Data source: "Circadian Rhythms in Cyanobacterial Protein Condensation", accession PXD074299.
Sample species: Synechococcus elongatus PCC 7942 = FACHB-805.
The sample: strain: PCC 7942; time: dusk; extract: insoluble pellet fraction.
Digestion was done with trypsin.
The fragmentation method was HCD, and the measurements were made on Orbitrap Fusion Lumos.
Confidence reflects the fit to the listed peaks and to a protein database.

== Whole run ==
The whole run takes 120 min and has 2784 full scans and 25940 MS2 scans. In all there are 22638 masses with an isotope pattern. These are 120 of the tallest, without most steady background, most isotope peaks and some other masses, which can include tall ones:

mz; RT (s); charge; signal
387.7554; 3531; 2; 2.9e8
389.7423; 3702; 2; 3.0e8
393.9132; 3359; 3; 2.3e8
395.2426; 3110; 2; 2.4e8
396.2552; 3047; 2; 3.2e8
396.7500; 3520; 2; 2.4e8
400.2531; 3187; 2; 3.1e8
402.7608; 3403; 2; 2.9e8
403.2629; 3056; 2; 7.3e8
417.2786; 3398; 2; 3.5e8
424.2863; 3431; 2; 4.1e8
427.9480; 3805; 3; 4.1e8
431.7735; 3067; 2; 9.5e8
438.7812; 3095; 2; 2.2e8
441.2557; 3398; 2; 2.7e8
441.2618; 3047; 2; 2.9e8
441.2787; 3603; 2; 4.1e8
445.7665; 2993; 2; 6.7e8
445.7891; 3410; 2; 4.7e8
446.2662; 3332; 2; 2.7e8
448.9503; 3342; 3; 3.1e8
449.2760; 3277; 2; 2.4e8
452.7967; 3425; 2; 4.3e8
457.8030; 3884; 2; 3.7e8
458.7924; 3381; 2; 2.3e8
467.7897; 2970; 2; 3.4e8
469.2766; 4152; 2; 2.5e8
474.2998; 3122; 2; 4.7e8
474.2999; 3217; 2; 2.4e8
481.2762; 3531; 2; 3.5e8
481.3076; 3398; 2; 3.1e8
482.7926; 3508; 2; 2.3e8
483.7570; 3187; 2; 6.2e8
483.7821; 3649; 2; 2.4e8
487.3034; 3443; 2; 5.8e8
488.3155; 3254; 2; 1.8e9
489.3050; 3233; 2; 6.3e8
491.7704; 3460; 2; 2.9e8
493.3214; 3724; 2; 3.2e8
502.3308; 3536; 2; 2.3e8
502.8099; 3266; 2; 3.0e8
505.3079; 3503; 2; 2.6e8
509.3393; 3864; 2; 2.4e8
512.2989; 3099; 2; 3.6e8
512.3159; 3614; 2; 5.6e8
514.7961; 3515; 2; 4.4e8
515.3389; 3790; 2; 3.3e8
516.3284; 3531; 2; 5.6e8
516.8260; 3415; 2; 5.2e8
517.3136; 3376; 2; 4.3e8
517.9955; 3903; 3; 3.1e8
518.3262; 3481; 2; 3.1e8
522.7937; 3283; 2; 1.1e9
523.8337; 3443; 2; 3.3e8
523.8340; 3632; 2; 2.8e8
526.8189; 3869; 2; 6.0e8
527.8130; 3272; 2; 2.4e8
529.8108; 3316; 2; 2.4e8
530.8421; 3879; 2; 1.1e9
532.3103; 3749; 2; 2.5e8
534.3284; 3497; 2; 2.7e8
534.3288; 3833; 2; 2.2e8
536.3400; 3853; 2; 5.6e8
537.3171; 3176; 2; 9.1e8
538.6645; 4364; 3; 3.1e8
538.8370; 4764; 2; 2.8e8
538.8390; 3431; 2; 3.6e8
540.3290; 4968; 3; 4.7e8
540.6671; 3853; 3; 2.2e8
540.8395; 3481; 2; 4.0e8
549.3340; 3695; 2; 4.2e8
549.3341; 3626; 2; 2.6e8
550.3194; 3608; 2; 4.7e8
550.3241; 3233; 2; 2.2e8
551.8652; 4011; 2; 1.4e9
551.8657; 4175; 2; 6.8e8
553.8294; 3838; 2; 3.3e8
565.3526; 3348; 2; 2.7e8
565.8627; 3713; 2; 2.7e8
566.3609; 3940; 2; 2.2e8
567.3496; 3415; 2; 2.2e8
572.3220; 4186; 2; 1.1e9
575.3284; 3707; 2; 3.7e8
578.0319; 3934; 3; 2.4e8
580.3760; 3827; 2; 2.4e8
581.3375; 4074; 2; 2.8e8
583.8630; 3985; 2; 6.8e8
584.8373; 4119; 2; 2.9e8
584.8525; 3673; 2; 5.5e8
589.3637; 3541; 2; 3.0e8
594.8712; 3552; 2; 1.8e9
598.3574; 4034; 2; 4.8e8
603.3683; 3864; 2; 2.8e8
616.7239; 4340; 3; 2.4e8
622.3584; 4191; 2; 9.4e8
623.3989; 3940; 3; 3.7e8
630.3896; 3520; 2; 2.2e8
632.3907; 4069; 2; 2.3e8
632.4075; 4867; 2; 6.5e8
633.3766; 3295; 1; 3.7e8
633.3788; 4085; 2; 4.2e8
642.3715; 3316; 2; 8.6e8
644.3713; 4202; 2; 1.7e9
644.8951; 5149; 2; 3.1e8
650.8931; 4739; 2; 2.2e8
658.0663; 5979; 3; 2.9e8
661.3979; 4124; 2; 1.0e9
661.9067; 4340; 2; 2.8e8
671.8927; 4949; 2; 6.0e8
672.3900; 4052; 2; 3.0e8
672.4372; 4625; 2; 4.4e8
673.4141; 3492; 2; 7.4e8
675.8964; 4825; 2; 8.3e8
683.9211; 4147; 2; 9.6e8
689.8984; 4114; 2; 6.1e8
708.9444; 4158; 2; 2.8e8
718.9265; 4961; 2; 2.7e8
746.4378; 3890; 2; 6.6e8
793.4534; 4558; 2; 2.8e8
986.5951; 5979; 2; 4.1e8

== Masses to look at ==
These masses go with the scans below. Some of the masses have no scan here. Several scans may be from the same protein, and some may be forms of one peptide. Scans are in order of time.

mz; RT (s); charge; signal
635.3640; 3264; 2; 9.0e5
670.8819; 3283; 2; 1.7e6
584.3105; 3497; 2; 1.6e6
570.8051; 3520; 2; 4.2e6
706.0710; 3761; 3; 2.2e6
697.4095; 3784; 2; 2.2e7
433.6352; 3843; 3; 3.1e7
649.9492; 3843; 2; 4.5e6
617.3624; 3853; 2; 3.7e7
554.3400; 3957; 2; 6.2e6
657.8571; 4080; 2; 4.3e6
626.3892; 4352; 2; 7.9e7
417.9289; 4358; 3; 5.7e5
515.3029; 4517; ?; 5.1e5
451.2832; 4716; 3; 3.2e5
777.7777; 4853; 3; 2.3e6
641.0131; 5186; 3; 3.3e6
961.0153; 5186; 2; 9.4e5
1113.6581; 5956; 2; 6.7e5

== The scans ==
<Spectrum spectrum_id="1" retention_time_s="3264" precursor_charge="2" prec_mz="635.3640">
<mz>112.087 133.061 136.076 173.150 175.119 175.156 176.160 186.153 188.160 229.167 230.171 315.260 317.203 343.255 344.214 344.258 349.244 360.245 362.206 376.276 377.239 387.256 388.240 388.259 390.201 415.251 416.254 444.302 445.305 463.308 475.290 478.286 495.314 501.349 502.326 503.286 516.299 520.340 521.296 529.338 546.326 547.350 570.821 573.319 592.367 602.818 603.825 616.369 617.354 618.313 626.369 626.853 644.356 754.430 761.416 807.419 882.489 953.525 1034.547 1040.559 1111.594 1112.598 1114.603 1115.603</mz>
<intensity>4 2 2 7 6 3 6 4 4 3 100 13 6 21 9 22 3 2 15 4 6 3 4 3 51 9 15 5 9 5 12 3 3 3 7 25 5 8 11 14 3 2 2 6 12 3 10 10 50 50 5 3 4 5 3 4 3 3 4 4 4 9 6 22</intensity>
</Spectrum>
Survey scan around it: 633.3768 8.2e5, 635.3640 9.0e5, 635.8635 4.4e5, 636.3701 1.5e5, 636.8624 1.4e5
Top candidate: (+229.16)-SAQGAYSK(+229.16) [very likely]
Source protein: Sodium-dependent bicarbonate transporter (Synpcc7942_1475, Q31N64)
Fragment ions: imm(Y) at 136.076; intact tag at 230.171; b1 at 317.203; a2 at 360.245; y1 at 376.276; b2 at 388.240; y2 at 463.308; b3 at 516.299; b4 at 573.319; a5 at 616.369; y3 at 626.369; p-NH3 2+ at 626.853; b5 at 644.356; y5 at 754.430; b6 at 807.419; y6 at 882.489; y7 at 953.525

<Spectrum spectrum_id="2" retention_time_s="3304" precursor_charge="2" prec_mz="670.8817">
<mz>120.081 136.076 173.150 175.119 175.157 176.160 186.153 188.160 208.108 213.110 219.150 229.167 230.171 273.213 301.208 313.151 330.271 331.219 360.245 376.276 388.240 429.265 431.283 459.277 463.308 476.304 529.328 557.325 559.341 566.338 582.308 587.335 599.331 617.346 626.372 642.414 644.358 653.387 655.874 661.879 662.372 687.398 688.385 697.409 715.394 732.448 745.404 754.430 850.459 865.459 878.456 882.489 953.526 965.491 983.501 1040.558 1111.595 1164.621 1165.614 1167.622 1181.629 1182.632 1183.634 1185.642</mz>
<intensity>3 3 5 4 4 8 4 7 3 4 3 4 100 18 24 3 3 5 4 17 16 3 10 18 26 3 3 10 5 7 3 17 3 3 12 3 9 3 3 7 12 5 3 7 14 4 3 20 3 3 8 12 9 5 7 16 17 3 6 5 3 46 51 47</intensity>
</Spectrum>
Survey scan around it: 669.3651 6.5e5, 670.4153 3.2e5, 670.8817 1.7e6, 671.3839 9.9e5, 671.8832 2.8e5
Against scan 1, the neutral mass is about 71.04 Da heavier. The peaks in common include scan 1's y1, y2, y3, y5, y6 and y7. Shifted by that mass: that scan's b1 to 388.240 (b2 here), b2 to 459.277 (b3 here), b3 to 587.335 (b4 here), b4 to 644.358 (b5 here), b5 to 715.394 (b6 here).
Top candidate: (+229.16)-ASAQGAYSK(+229.16) [near certain]
Source protein: Sodium-dependent bicarbonate transporter (Synpcc7942_1475, Q31N64)
Fragment ions: imm(Y) at 136.076; intact tag at 230.171; a1 at 273.213; b1 at 301.208; a2 at 360.245; y1 at 376.276; b2 at 388.240; a3 at 431.283; b3 at 459.277; y2 at 463.308; a4 at 559.341; b4 at 587.335; y3 at 626.372; b5 at 644.358; p-H2O 2+ at 661.879; p-NH3 2+ at 662.372; a6 at 687.398; y4 at 697.409; b6 at 715.394; y5 at 754.430; a7 at 850.459; y6-NH3 at 865.459; b7 at 878.456; y6 at 882.489; y7 at 953.526; b8 at 965.491; y8 at 1040.558

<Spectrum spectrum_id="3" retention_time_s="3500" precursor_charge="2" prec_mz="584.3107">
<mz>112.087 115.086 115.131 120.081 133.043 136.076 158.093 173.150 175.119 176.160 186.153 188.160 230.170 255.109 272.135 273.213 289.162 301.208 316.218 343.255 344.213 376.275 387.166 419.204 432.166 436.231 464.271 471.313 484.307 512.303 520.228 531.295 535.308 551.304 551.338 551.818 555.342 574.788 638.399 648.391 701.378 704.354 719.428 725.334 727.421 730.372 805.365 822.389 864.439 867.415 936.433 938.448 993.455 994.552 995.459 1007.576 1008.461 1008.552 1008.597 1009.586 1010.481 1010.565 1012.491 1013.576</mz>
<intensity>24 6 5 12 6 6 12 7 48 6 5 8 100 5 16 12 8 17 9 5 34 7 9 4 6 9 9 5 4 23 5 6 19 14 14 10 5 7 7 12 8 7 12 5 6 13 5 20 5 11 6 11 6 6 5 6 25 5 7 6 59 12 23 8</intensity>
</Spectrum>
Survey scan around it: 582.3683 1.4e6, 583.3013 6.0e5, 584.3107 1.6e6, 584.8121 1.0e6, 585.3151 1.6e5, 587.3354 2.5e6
Top candidate: (+229.16)-AYALAC(+57.02)NR [near certain]
Source protein: Anthranilate synthase component 1 (Synpcc7942_1003, Q31PI6)
Fragment ions: imm(R-NH3) at 112.087; imm(C(cam)) at 133.043; imm(Y) at 136.076; y1-NH3 at 158.093; y1 at 175.119; intact tag at 230.170; y2-NH3 at 272.135; a1 at 273.213; y2 at 289.162; b1 at 301.208; y3-NH3 at 432.166; b2 at 464.271; y4 at 520.228; b3 at 535.308; b4 at 648.391; y6 at 704.354; b5 at 719.428; y7 at 867.415

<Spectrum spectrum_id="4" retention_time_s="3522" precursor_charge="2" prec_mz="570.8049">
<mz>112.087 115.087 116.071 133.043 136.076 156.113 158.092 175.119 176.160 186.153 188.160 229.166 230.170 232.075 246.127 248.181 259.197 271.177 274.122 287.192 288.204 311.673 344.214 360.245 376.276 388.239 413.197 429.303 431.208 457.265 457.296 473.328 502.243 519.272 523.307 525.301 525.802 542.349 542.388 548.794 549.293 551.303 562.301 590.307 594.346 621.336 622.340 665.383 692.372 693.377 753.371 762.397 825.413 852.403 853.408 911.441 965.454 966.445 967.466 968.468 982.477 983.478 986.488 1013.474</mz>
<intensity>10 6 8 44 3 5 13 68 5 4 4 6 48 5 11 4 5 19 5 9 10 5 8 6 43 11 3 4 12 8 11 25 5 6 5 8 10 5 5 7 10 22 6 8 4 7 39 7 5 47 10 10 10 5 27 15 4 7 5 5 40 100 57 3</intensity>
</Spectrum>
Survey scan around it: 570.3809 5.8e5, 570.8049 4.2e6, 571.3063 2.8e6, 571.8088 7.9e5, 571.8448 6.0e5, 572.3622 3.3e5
Top candidate: (+229.16)-GTYAAC(+57.02)LR [near certain]
Source protein: Twitching motility protein (Synpcc7942_2070, Q31LG9)
Fragment ions: imm(R-NH3) at 112.087; imm(C(cam)) at 133.043; imm(Y) at 136.076; y1-NH3 at 158.092; y1 at 175.119; intact tag at 230.170; a1 at 259.197; y2-NH3 at 271.177; b1 at 287.192; y2 at 288.204; a2 at 360.245; b2 at 388.239; y3-NH3 at 431.208; y4-NH3 at 502.243; y4 at 519.272; a3 at 523.307; b3 at 551.303; y5 at 590.307; a4 at 594.346; b4 at 622.340; a5 at 665.383; b5 at 693.377; y6 at 753.371; a6 at 825.413; b6 at 853.408

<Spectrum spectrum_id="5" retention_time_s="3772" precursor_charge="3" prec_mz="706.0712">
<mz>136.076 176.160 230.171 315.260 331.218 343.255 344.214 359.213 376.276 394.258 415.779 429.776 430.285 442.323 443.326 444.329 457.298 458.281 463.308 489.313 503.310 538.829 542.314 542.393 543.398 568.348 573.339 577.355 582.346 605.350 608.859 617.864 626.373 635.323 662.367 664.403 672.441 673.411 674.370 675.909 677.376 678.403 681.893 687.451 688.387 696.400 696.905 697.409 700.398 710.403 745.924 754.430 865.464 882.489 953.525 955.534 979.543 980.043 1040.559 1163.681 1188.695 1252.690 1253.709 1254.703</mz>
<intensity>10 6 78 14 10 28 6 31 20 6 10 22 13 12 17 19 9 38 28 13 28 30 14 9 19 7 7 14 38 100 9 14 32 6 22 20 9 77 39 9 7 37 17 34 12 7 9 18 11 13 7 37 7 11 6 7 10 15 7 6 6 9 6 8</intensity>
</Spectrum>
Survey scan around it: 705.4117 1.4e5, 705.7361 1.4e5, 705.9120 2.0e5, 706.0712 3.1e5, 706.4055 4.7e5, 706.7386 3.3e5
Relative to scan 2, the neutral mass is about 775.44 Da heavier. The peaks in common include that scan's y1, y2, y3, y4, y5, y6, y7 and y8. Shifted by that mass: scan 2's b2 to 1163.681 (b7 here).
Top candidate: (+229.16)-K(+229.16)EAAFASAQGAYSK(+229.16) [near certain]
Source protein: Sodium-dependent bicarbonate transporter (Synpcc7942_1475, Q31N64)
Fragment ions: imm(Y) at 136.076; intact tag at 230.171; y1 at 376.276; b3 2+ at 394.258; b4 2+ at 429.776; b4 2+ isotope at 430.285; y2 at 463.308; b5 2+ at 503.310; b6 2+ at 538.829; b7-H2O 2+ at 573.339; b7 2+ at 582.346; b8-H2O 2+ at 608.859; b8 2+ at 617.864; y3 at 626.373; b9 2+ at 681.893; y4 at 697.409; p-NH3 3+ at 700.398; b10 2+ at 710.403; b11 2+ at 745.924; y5 at 754.430; y6-NH3 at 865.464; y6 at 882.489; y7 at 953.525; y8 at 1040.559; b7 at 1163.681

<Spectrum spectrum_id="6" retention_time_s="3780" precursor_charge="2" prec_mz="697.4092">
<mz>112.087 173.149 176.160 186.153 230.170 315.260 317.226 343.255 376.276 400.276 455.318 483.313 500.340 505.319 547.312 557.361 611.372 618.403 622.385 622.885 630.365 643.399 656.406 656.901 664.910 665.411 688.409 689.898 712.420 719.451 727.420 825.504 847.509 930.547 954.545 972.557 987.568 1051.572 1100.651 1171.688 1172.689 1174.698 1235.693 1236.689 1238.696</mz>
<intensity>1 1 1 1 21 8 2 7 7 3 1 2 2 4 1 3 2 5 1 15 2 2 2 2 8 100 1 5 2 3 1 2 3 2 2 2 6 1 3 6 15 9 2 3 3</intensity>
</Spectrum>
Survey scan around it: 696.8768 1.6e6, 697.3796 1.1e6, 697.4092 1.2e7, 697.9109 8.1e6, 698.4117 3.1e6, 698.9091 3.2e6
Top candidate: (+229.16)-LGM(+15.99)QTLEK(+229.16) [near certain]
Source protein: Twitching motility protein (Synpcc7942_2070, Q31LG9)
Fragment ions: intact tag at 230.170; a1 at 315.260; b1 at 343.255; y1 at 376.276; b2 at 400.276; b3-CH4SO at 483.313; y2 at 505.319; b3 at 547.312; b4-CH4SO at 611.372; y3 at 618.403; p-CH4SO 2+ at 665.411; p-H2O 2+ at 688.409; b5-CH4SO at 712.420; y4 at 719.451; b6-CH4SO at 825.504; y5 at 847.509; y6-CH4SO at 930.547; b7-CH4SO at 954.545; y7-CH4SO at 987.568; y7 at 1051.572

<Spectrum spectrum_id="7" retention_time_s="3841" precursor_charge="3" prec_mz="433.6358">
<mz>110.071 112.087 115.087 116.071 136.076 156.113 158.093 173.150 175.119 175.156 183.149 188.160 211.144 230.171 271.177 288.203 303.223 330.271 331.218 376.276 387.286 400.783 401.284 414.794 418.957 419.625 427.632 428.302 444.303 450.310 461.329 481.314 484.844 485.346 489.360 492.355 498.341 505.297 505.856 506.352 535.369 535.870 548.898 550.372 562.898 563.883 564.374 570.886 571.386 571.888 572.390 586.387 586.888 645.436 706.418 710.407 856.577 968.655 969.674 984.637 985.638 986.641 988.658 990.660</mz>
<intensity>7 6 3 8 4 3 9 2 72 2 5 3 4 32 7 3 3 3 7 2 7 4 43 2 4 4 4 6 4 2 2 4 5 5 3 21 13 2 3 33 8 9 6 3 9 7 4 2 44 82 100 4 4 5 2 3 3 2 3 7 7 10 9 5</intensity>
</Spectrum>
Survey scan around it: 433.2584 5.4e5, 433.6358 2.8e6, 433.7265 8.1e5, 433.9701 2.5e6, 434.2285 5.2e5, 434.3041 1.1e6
Top candidate: (+229.16)-TLK(+229.16)PILR [near certain]
Source protein: Thioredoxin reductase (Synpcc7942_0623, Q31QL4)
Fragment ions: imm(R-NH3) at 112.087; y1-NH3 at 158.093; y1 at 175.119; intact tag at 230.171; y2-NH3 at 271.177; y2 at 288.203; a1 at 303.223; b1 at 331.218; y3 at 401.284; p-H2O 3+ at 427.632; y5 2+ at 428.302; b2 at 444.303; y4-NH3 at 481.314; y6 2+ at 484.844; y6 2+ isotope at 485.346; y4 at 498.341; b5 2+ at 506.352; b6 2+ at 562.898

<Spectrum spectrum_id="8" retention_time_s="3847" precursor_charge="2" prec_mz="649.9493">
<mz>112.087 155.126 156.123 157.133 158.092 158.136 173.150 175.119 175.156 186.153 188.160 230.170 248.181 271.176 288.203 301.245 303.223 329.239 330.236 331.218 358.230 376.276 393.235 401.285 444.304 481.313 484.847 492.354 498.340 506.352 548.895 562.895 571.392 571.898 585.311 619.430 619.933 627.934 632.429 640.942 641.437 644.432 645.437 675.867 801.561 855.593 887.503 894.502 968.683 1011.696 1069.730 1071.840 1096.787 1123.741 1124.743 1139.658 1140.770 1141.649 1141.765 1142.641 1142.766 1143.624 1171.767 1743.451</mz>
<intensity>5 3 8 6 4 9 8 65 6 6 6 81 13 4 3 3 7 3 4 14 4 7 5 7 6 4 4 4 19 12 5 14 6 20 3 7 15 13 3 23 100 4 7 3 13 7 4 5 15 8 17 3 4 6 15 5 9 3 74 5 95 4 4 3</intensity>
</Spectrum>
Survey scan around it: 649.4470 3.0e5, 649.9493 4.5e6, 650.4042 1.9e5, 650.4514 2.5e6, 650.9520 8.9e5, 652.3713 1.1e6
The same neutral mass as scan 7, in a different charge state and at about the same time. The peaks in common include that scan's b2, b5 2+, b6 2+, y1, y2, y3, y4 and y6 2+.
Top candidate: (+229.16)-TLK(+229.16)PILR [near certain]
Source protein: Thioredoxin reductase (Synpcc7942_0623, Q31QL4)
Fragment ions: imm(R-NH3) at 112.087; y1-NH3 at 158.092; y1 at 175.119; intact tag at 230.170; y2-NH3 at 271.176; y2 at 288.203; a1 at 303.223; b1 at 331.218; y3 at 401.285; b2 at 444.304; y4-NH3 at 481.313; y6 2+ at 484.847; y4 at 498.340; b5 2+ at 506.352; b6 2+ at 562.895; p-H2O 2+ at 640.942; p-NH3 2+ at 641.437; b3 at 801.561; y5 at 855.593; y6 at 968.683; b5 at 1011.696

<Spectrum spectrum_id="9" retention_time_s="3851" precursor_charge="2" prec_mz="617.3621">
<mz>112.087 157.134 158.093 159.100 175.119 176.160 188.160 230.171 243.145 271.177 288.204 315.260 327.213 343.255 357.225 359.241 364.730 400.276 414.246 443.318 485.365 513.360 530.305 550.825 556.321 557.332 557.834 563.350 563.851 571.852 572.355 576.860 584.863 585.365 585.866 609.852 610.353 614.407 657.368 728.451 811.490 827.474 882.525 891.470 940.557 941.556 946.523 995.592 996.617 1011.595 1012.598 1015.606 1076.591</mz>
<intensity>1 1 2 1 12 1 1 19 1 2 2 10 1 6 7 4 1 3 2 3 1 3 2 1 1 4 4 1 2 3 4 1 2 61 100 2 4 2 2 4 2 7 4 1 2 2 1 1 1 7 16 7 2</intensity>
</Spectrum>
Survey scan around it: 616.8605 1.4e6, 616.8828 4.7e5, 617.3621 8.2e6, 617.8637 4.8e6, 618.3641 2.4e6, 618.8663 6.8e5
Top candidate: (+229.16)-IGLTGGM(+15.99)AIR [near certain]
Source protein: Sodium-dependent bicarbonate transporter (Synpcc7942_1475, Q31N64)
Fragment ions: imm(R-NH3) at 112.087; y1-NH3 at 158.093; y1 at 175.119; intact tag at 230.171; y2-NH3 at 271.177; y2 at 288.204; a1 at 315.260; b1 at 343.255; y3 at 359.241; b2 at 400.276; a3 at 485.365; b3 at 513.360; y6-CH4SO at 556.321; p-CH4SO 2+ at 585.365; b4 at 614.407; y7-CH4SO at 657.368; b6 at 728.451; b7-CH4SO at 811.490; y9-CH4SO at 827.474; b8-CH4SO at 882.525; y9 at 891.470; b8 at 946.523

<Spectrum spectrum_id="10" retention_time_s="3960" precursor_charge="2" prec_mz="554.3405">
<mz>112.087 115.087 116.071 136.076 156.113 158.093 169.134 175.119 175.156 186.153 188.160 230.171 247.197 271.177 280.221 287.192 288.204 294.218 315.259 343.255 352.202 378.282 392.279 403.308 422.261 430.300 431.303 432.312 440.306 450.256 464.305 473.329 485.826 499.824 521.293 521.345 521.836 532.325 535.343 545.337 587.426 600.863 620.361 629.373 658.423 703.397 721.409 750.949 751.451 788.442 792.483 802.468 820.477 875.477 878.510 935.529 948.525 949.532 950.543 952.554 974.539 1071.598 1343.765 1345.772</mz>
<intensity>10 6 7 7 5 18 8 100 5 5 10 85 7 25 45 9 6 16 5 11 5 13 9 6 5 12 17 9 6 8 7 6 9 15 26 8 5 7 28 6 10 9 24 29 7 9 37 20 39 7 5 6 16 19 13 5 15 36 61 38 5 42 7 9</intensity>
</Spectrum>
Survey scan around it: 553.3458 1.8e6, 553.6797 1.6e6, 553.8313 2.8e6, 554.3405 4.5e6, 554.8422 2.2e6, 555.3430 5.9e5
Top candidate: (+229.16)-GYAVTVLR [near certain]
Source protein: Phenazine biosynthesis PhzC/PhzF protein (Synpcc7942_1598, Q31MU1)
Fragment ions: imm(R-NH3) at 112.087; imm(Y) at 136.076; y1-NH3 at 158.093; y1 at 175.119; intact tag at 230.171; y2-NH3 at 271.177; b1 at 287.192; y2 at 288.204; a2 at 422.261; b2 at 450.256; b3 at 521.293; p-H2O 2+ at 545.337; b4 at 620.361; y6 at 658.423; b5-H2O at 703.397; b5 at 721.409; a6 at 792.483; b6-H2O at 802.468; b6 at 820.477
Probably mixed in: (+229.16)-K(+229.16)PVSGAAMGLIR, 3+, precursor 553.34. Ions: y8 at 788.442; y9 at 875.477; y10 at 974.539; y11 at 1071.598

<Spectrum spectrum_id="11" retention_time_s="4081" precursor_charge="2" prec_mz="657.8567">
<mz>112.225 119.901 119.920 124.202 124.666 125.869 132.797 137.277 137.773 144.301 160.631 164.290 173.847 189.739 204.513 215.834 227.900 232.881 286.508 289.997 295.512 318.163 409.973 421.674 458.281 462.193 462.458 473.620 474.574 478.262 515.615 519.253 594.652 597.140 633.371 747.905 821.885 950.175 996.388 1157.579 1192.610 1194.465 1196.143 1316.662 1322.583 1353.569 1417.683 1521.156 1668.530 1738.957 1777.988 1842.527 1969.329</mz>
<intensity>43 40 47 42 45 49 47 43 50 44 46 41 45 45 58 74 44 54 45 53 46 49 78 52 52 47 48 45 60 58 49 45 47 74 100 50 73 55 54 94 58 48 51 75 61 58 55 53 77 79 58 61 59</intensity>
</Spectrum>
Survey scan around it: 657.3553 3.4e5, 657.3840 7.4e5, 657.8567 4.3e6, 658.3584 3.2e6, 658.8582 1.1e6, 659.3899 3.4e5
Top candidate: none found

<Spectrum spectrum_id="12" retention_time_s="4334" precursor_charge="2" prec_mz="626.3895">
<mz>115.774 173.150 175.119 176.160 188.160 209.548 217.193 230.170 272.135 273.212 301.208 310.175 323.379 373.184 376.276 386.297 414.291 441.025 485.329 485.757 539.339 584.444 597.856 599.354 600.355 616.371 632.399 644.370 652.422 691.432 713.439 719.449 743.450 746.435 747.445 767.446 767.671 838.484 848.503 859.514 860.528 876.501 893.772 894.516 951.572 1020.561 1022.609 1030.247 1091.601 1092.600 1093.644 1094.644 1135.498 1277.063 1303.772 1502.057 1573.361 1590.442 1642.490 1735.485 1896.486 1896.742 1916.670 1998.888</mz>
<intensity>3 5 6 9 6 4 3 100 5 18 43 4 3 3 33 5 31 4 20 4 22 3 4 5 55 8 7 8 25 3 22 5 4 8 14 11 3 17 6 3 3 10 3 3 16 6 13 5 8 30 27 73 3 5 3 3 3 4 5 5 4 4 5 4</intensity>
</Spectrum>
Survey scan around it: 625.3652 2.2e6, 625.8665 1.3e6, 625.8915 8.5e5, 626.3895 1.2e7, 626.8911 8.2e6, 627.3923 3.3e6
Top candidate: (+229.16)-ALADLYK(+229.16) [near certain]
Source protein: Twitching motility protein (Synpcc7942_2070, Q31LG9)
Fragment ions: intact tag at 230.170; a1 at 273.212; b1 at 301.208; y1 at 376.276; a2 at 386.297; b2 at 414.291; b3 at 485.329; y2 at 539.339; b4 at 600.355; y3 at 652.422; b5 at 713.439; y4 at 767.446; y5 at 838.484; a6 at 848.503; b6 at 876.501; y6 at 951.572

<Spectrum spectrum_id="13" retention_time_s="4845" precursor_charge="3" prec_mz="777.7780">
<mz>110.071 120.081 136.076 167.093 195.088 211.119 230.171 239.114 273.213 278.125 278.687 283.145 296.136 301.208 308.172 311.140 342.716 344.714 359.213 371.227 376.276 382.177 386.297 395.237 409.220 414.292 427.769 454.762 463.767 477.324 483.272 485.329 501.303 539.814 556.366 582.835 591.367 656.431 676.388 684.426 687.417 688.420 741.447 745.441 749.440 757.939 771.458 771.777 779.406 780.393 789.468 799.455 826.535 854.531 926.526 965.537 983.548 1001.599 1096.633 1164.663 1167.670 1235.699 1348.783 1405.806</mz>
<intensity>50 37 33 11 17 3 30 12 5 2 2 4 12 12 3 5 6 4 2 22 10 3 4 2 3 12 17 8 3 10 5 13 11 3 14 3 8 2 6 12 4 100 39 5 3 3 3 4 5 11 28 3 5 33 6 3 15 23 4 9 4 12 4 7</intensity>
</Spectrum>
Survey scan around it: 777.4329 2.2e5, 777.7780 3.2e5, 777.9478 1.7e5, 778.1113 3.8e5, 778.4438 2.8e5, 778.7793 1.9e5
Top candidate: (+229.16)-AIAAQGLFYAIGHTPNTK(+229.16) [near certain]
Source protein: Thioredoxin reductase (Synpcc7942_0623, Q31QL4)
Fragment ions: imm(H) at 110.071; imm(F) at 120.081; imm(Y) at 136.076; int(GH-CO) at 167.093; int(GH) at 195.088; int(HT-CO) at 211.119; intact tag at 230.171; int(HT) at 239.114; a1 at 273.213; int(GHT-H2O) at 278.125; int(FY-CO) at 283.145; int(GHT) at 296.136; b1 at 301.208; int(IGH) at 308.172; int(FY) at 311.140; y4 2+ at 344.714; y1 at 376.276; int(FYA) at 382.177; a2 at 386.297; y5 2+ at 395.237; int(IGHT) at 409.220; b2 at 414.292; y6-H2O 2+ at 454.762; y6 2+ at 463.767; y2 at 477.324; y7-H2O 2+ at 483.272; b3 at 485.329; y8-H2O 2+ at 539.814; b4 at 556.366; y3 at 591.367; a5 at 656.431; b5 at 684.426; y4 at 688.420; b6 at 741.447; y5-H2O at 771.458; p-H2O 3+ at 771.777; y5 at 789.468; a7 at 826.535; b7 at 854.531; y6 at 926.526; y7-H2O at 965.537; y7 at 983.548; b8 at 1001.599; y8 at 1096.633; b9 at 1164.663; y9 at 1167.670; b10 at 1235.699; b11 at 1348.783; b12 at 1405.806

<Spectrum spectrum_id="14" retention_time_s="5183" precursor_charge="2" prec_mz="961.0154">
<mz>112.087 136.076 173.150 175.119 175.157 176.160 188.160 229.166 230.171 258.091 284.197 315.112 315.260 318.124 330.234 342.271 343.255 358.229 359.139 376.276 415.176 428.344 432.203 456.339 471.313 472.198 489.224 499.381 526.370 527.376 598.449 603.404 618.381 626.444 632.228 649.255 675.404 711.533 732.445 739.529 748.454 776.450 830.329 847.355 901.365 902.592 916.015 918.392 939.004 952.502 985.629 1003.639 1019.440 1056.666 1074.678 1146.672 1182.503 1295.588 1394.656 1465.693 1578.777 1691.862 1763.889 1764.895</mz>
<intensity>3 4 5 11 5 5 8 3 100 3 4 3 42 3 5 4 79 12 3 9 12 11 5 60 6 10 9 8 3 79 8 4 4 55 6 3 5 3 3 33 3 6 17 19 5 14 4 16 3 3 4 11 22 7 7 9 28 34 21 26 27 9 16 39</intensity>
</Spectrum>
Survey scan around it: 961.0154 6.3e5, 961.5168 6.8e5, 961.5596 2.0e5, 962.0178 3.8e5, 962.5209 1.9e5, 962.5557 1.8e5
Top candidate: (+229.16)-LLAVLYTAPTC(+57.02)GPC(+57.02)R [near certain]
Source protein: Thioredoxin reductase (Synpcc7942_0623, Q31QL4)
Fragment ions: imm(R-NH3) at 112.087; imm(Y) at 136.076; y1 at 175.119; intact tag at 230.171; int(PC(+57.02)) at 258.091; int(LAV) at 284.197; int(C(+57.02)GP) at 315.112; a1 at 315.260; y2-NH3 at 318.124; b1 at 343.255; int(PTC(+57.02)) at 359.139; y3-NH3 at 415.176; a2 at 428.344; y3 at 432.203; b2 at 456.339; y4-NH3 at 472.198; y4 at 489.224; a3 at 499.381; b3 at 527.376; a4 at 598.449; b4 at 626.444; y5-NH3 at 632.228; y5 at 649.255; a5 at 711.533; b5 at 739.529; y7-NH3 at 830.329; y7 at 847.355; y8-NH3 at 901.365; b6 at 902.592; y8 at 918.392; p-NH3 2+ at 952.502; b7-H2O at 985.629; b7 at 1003.639; y9 at 1019.440; b8-H2O at 1056.666; b8 at 1074.678; y10 at 1182.503; y11 at 1295.588; y12 at 1394.656; y13 at 1465.693; y14 at 1578.777
Probably mixed in: (+229.16)-QLFGTPGLFEQVK(+229.16), 2+, precursor 961.56. Ions: y1 at 376.276; b2 at 471.313; y3 at 603.404; b3 at 618.381; b4 at 675.404; y4 at 732.445; b5 at 776.450; y8 at 1146.672

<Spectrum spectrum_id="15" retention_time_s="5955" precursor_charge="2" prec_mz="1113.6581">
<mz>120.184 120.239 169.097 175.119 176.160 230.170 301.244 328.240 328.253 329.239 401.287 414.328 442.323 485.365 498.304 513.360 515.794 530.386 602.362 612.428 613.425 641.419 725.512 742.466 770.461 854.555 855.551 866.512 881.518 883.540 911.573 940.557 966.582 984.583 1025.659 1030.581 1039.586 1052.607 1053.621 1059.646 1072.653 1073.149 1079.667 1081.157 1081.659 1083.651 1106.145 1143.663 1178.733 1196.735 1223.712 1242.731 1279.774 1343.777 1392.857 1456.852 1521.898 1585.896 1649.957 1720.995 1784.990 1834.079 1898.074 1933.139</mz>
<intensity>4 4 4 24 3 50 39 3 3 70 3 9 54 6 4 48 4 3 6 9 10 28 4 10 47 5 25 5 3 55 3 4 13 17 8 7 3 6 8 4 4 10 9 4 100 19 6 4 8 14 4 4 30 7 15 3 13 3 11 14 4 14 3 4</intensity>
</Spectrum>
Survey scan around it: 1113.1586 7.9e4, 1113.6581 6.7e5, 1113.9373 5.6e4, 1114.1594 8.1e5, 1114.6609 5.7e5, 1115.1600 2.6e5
Top candidate: (+229.16)-VLAQEIM(+15.99)IVTPAISNLIR [near certain]
Source protein: Twitching motility protein (Synpcc7942_2070, Q31LG9)
Fragment ions: int(PA) at 169.097; y1 at 175.119; intact tag at 230.170; a1 at 301.244; b1 at 329.239; y3 at 401.287; a2 at 414.328; b2 at 442.323; a3 at 485.365; y4-NH3 at 498.304; b3 at 513.360; y5 at 602.362; a4 at 613.425; b4 at 641.419; a5 at 742.466; b5 at 770.461; a6 at 855.551; b6-NH3 at 866.512; b6 at 883.540; b7-CH4SO at 966.582; y9 at 984.583; b7 at 1030.581; b8-CH4SO at 1079.667; p-CH4SO 2+ at 1081.659; y10 at 1083.651; b8 at 1143.663; y11-H2O at 1178.733; y11 at 1196.735; b9 at 1242.731; y12-CH4SO at 1279.774; b10 at 1343.777; y13-CH4SO at 1392.857; y13 at 1456.852; y14-CH4SO at 1521.898; y14 at 1585.896; y15-CH4SO at 1649.957; y16-CH4SO at 1720.995; y16 at 1784.990; y17-CH4SO at 1834.079; y17 at 1898.074

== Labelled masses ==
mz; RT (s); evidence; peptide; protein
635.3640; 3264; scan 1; (+229.16)-SAQGAYSK(+229.16); Sodium-dependent bicarbonate transporter (Q31N64)
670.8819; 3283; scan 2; (+229.16)-ASAQGAYSK(+229.16); Sodium-dependent bicarbonate transporter (Q31N64)
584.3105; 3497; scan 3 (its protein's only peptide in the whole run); (+229.16)-AYALAC(+57.02)NR; Anthranilate synthase component 1 (Q31PI6) (rests on one peptide)
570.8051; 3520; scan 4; (+229.16)-GTYAAC(+57.02)LR; Twitching motility protein (Q31LG9)
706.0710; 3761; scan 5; (+229.16)-K(+229.16)EAAFASAQGAYSK(+229.16); Sodium-dependent bicarbonate transporter (Q31N64)
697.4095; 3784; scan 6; (+229.16)-LGM(+15.99)QTLEK(+229.16); Twitching motility protein (Q31LG9)
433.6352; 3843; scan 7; (+229.16)-TLK(+229.16)PILR; Thioredoxin reductase (Q31QL4)
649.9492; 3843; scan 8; (+229.16)-TLK(+229.16)PILR; Thioredoxin reductase (Q31QL4)
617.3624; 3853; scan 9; (+229.16)-IGLTGGM(+15.99)AIR; Sodium-dependent bicarbonate transporter (Q31N64)
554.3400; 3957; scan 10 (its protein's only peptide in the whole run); (+229.16)-GYAVTVLR; Phenazine biosynthesis PhzC/PhzF protein (Q31MU1) (rests on one peptide)
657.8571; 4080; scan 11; no label; -
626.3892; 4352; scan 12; (+229.16)-ALADLYK(+229.16); Twitching motility protein (Q31LG9)
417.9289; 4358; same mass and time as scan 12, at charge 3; (+229.16)-ALADLYK(+229.16); Twitching motility protein (Q31LG9)
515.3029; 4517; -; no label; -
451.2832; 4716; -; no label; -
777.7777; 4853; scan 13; (+229.16)-AIAAQGLFYAIGHTPNTK(+229.16); Thioredoxin reductase (Q31QL4)
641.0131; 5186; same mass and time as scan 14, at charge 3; (+229.16)-LLAVLYTAPTC(+57.02)GPC(+57.02)R; Thioredoxin reductase (Q31QL4)
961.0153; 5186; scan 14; (+229.16)-LLAVLYTAPTC(+57.02)GPC(+57.02)R; Thioredoxin reductase (Q31QL4)
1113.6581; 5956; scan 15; (+229.16)-VLAQEIM(+15.99)IVTPAISNLIR; Twitching motility protein (Q31LG9)

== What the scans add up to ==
- Scans 1, 2, 5 and 9: 4 peptides of Sodium-dependent bicarbonate transporter (Synpcc7942_1475, Q31N64). These scans cover residues 54-63 and 165-178 of its 373 residues.
- Scans 4, 6, 12 and 15: 4 peptides of Twitching motility protein (Synpcc7942_2070, Q31LG9). These scans cover residues 92-99, 284-301 and 318-332 of its 362 residues.
- Scans 7, 8, 13 and 14: 3 peptides of Thioredoxin reductase (Synpcc7942_0623, Q31QL4). These scans cover residues 233-250 and 369-390 of its 459 residues.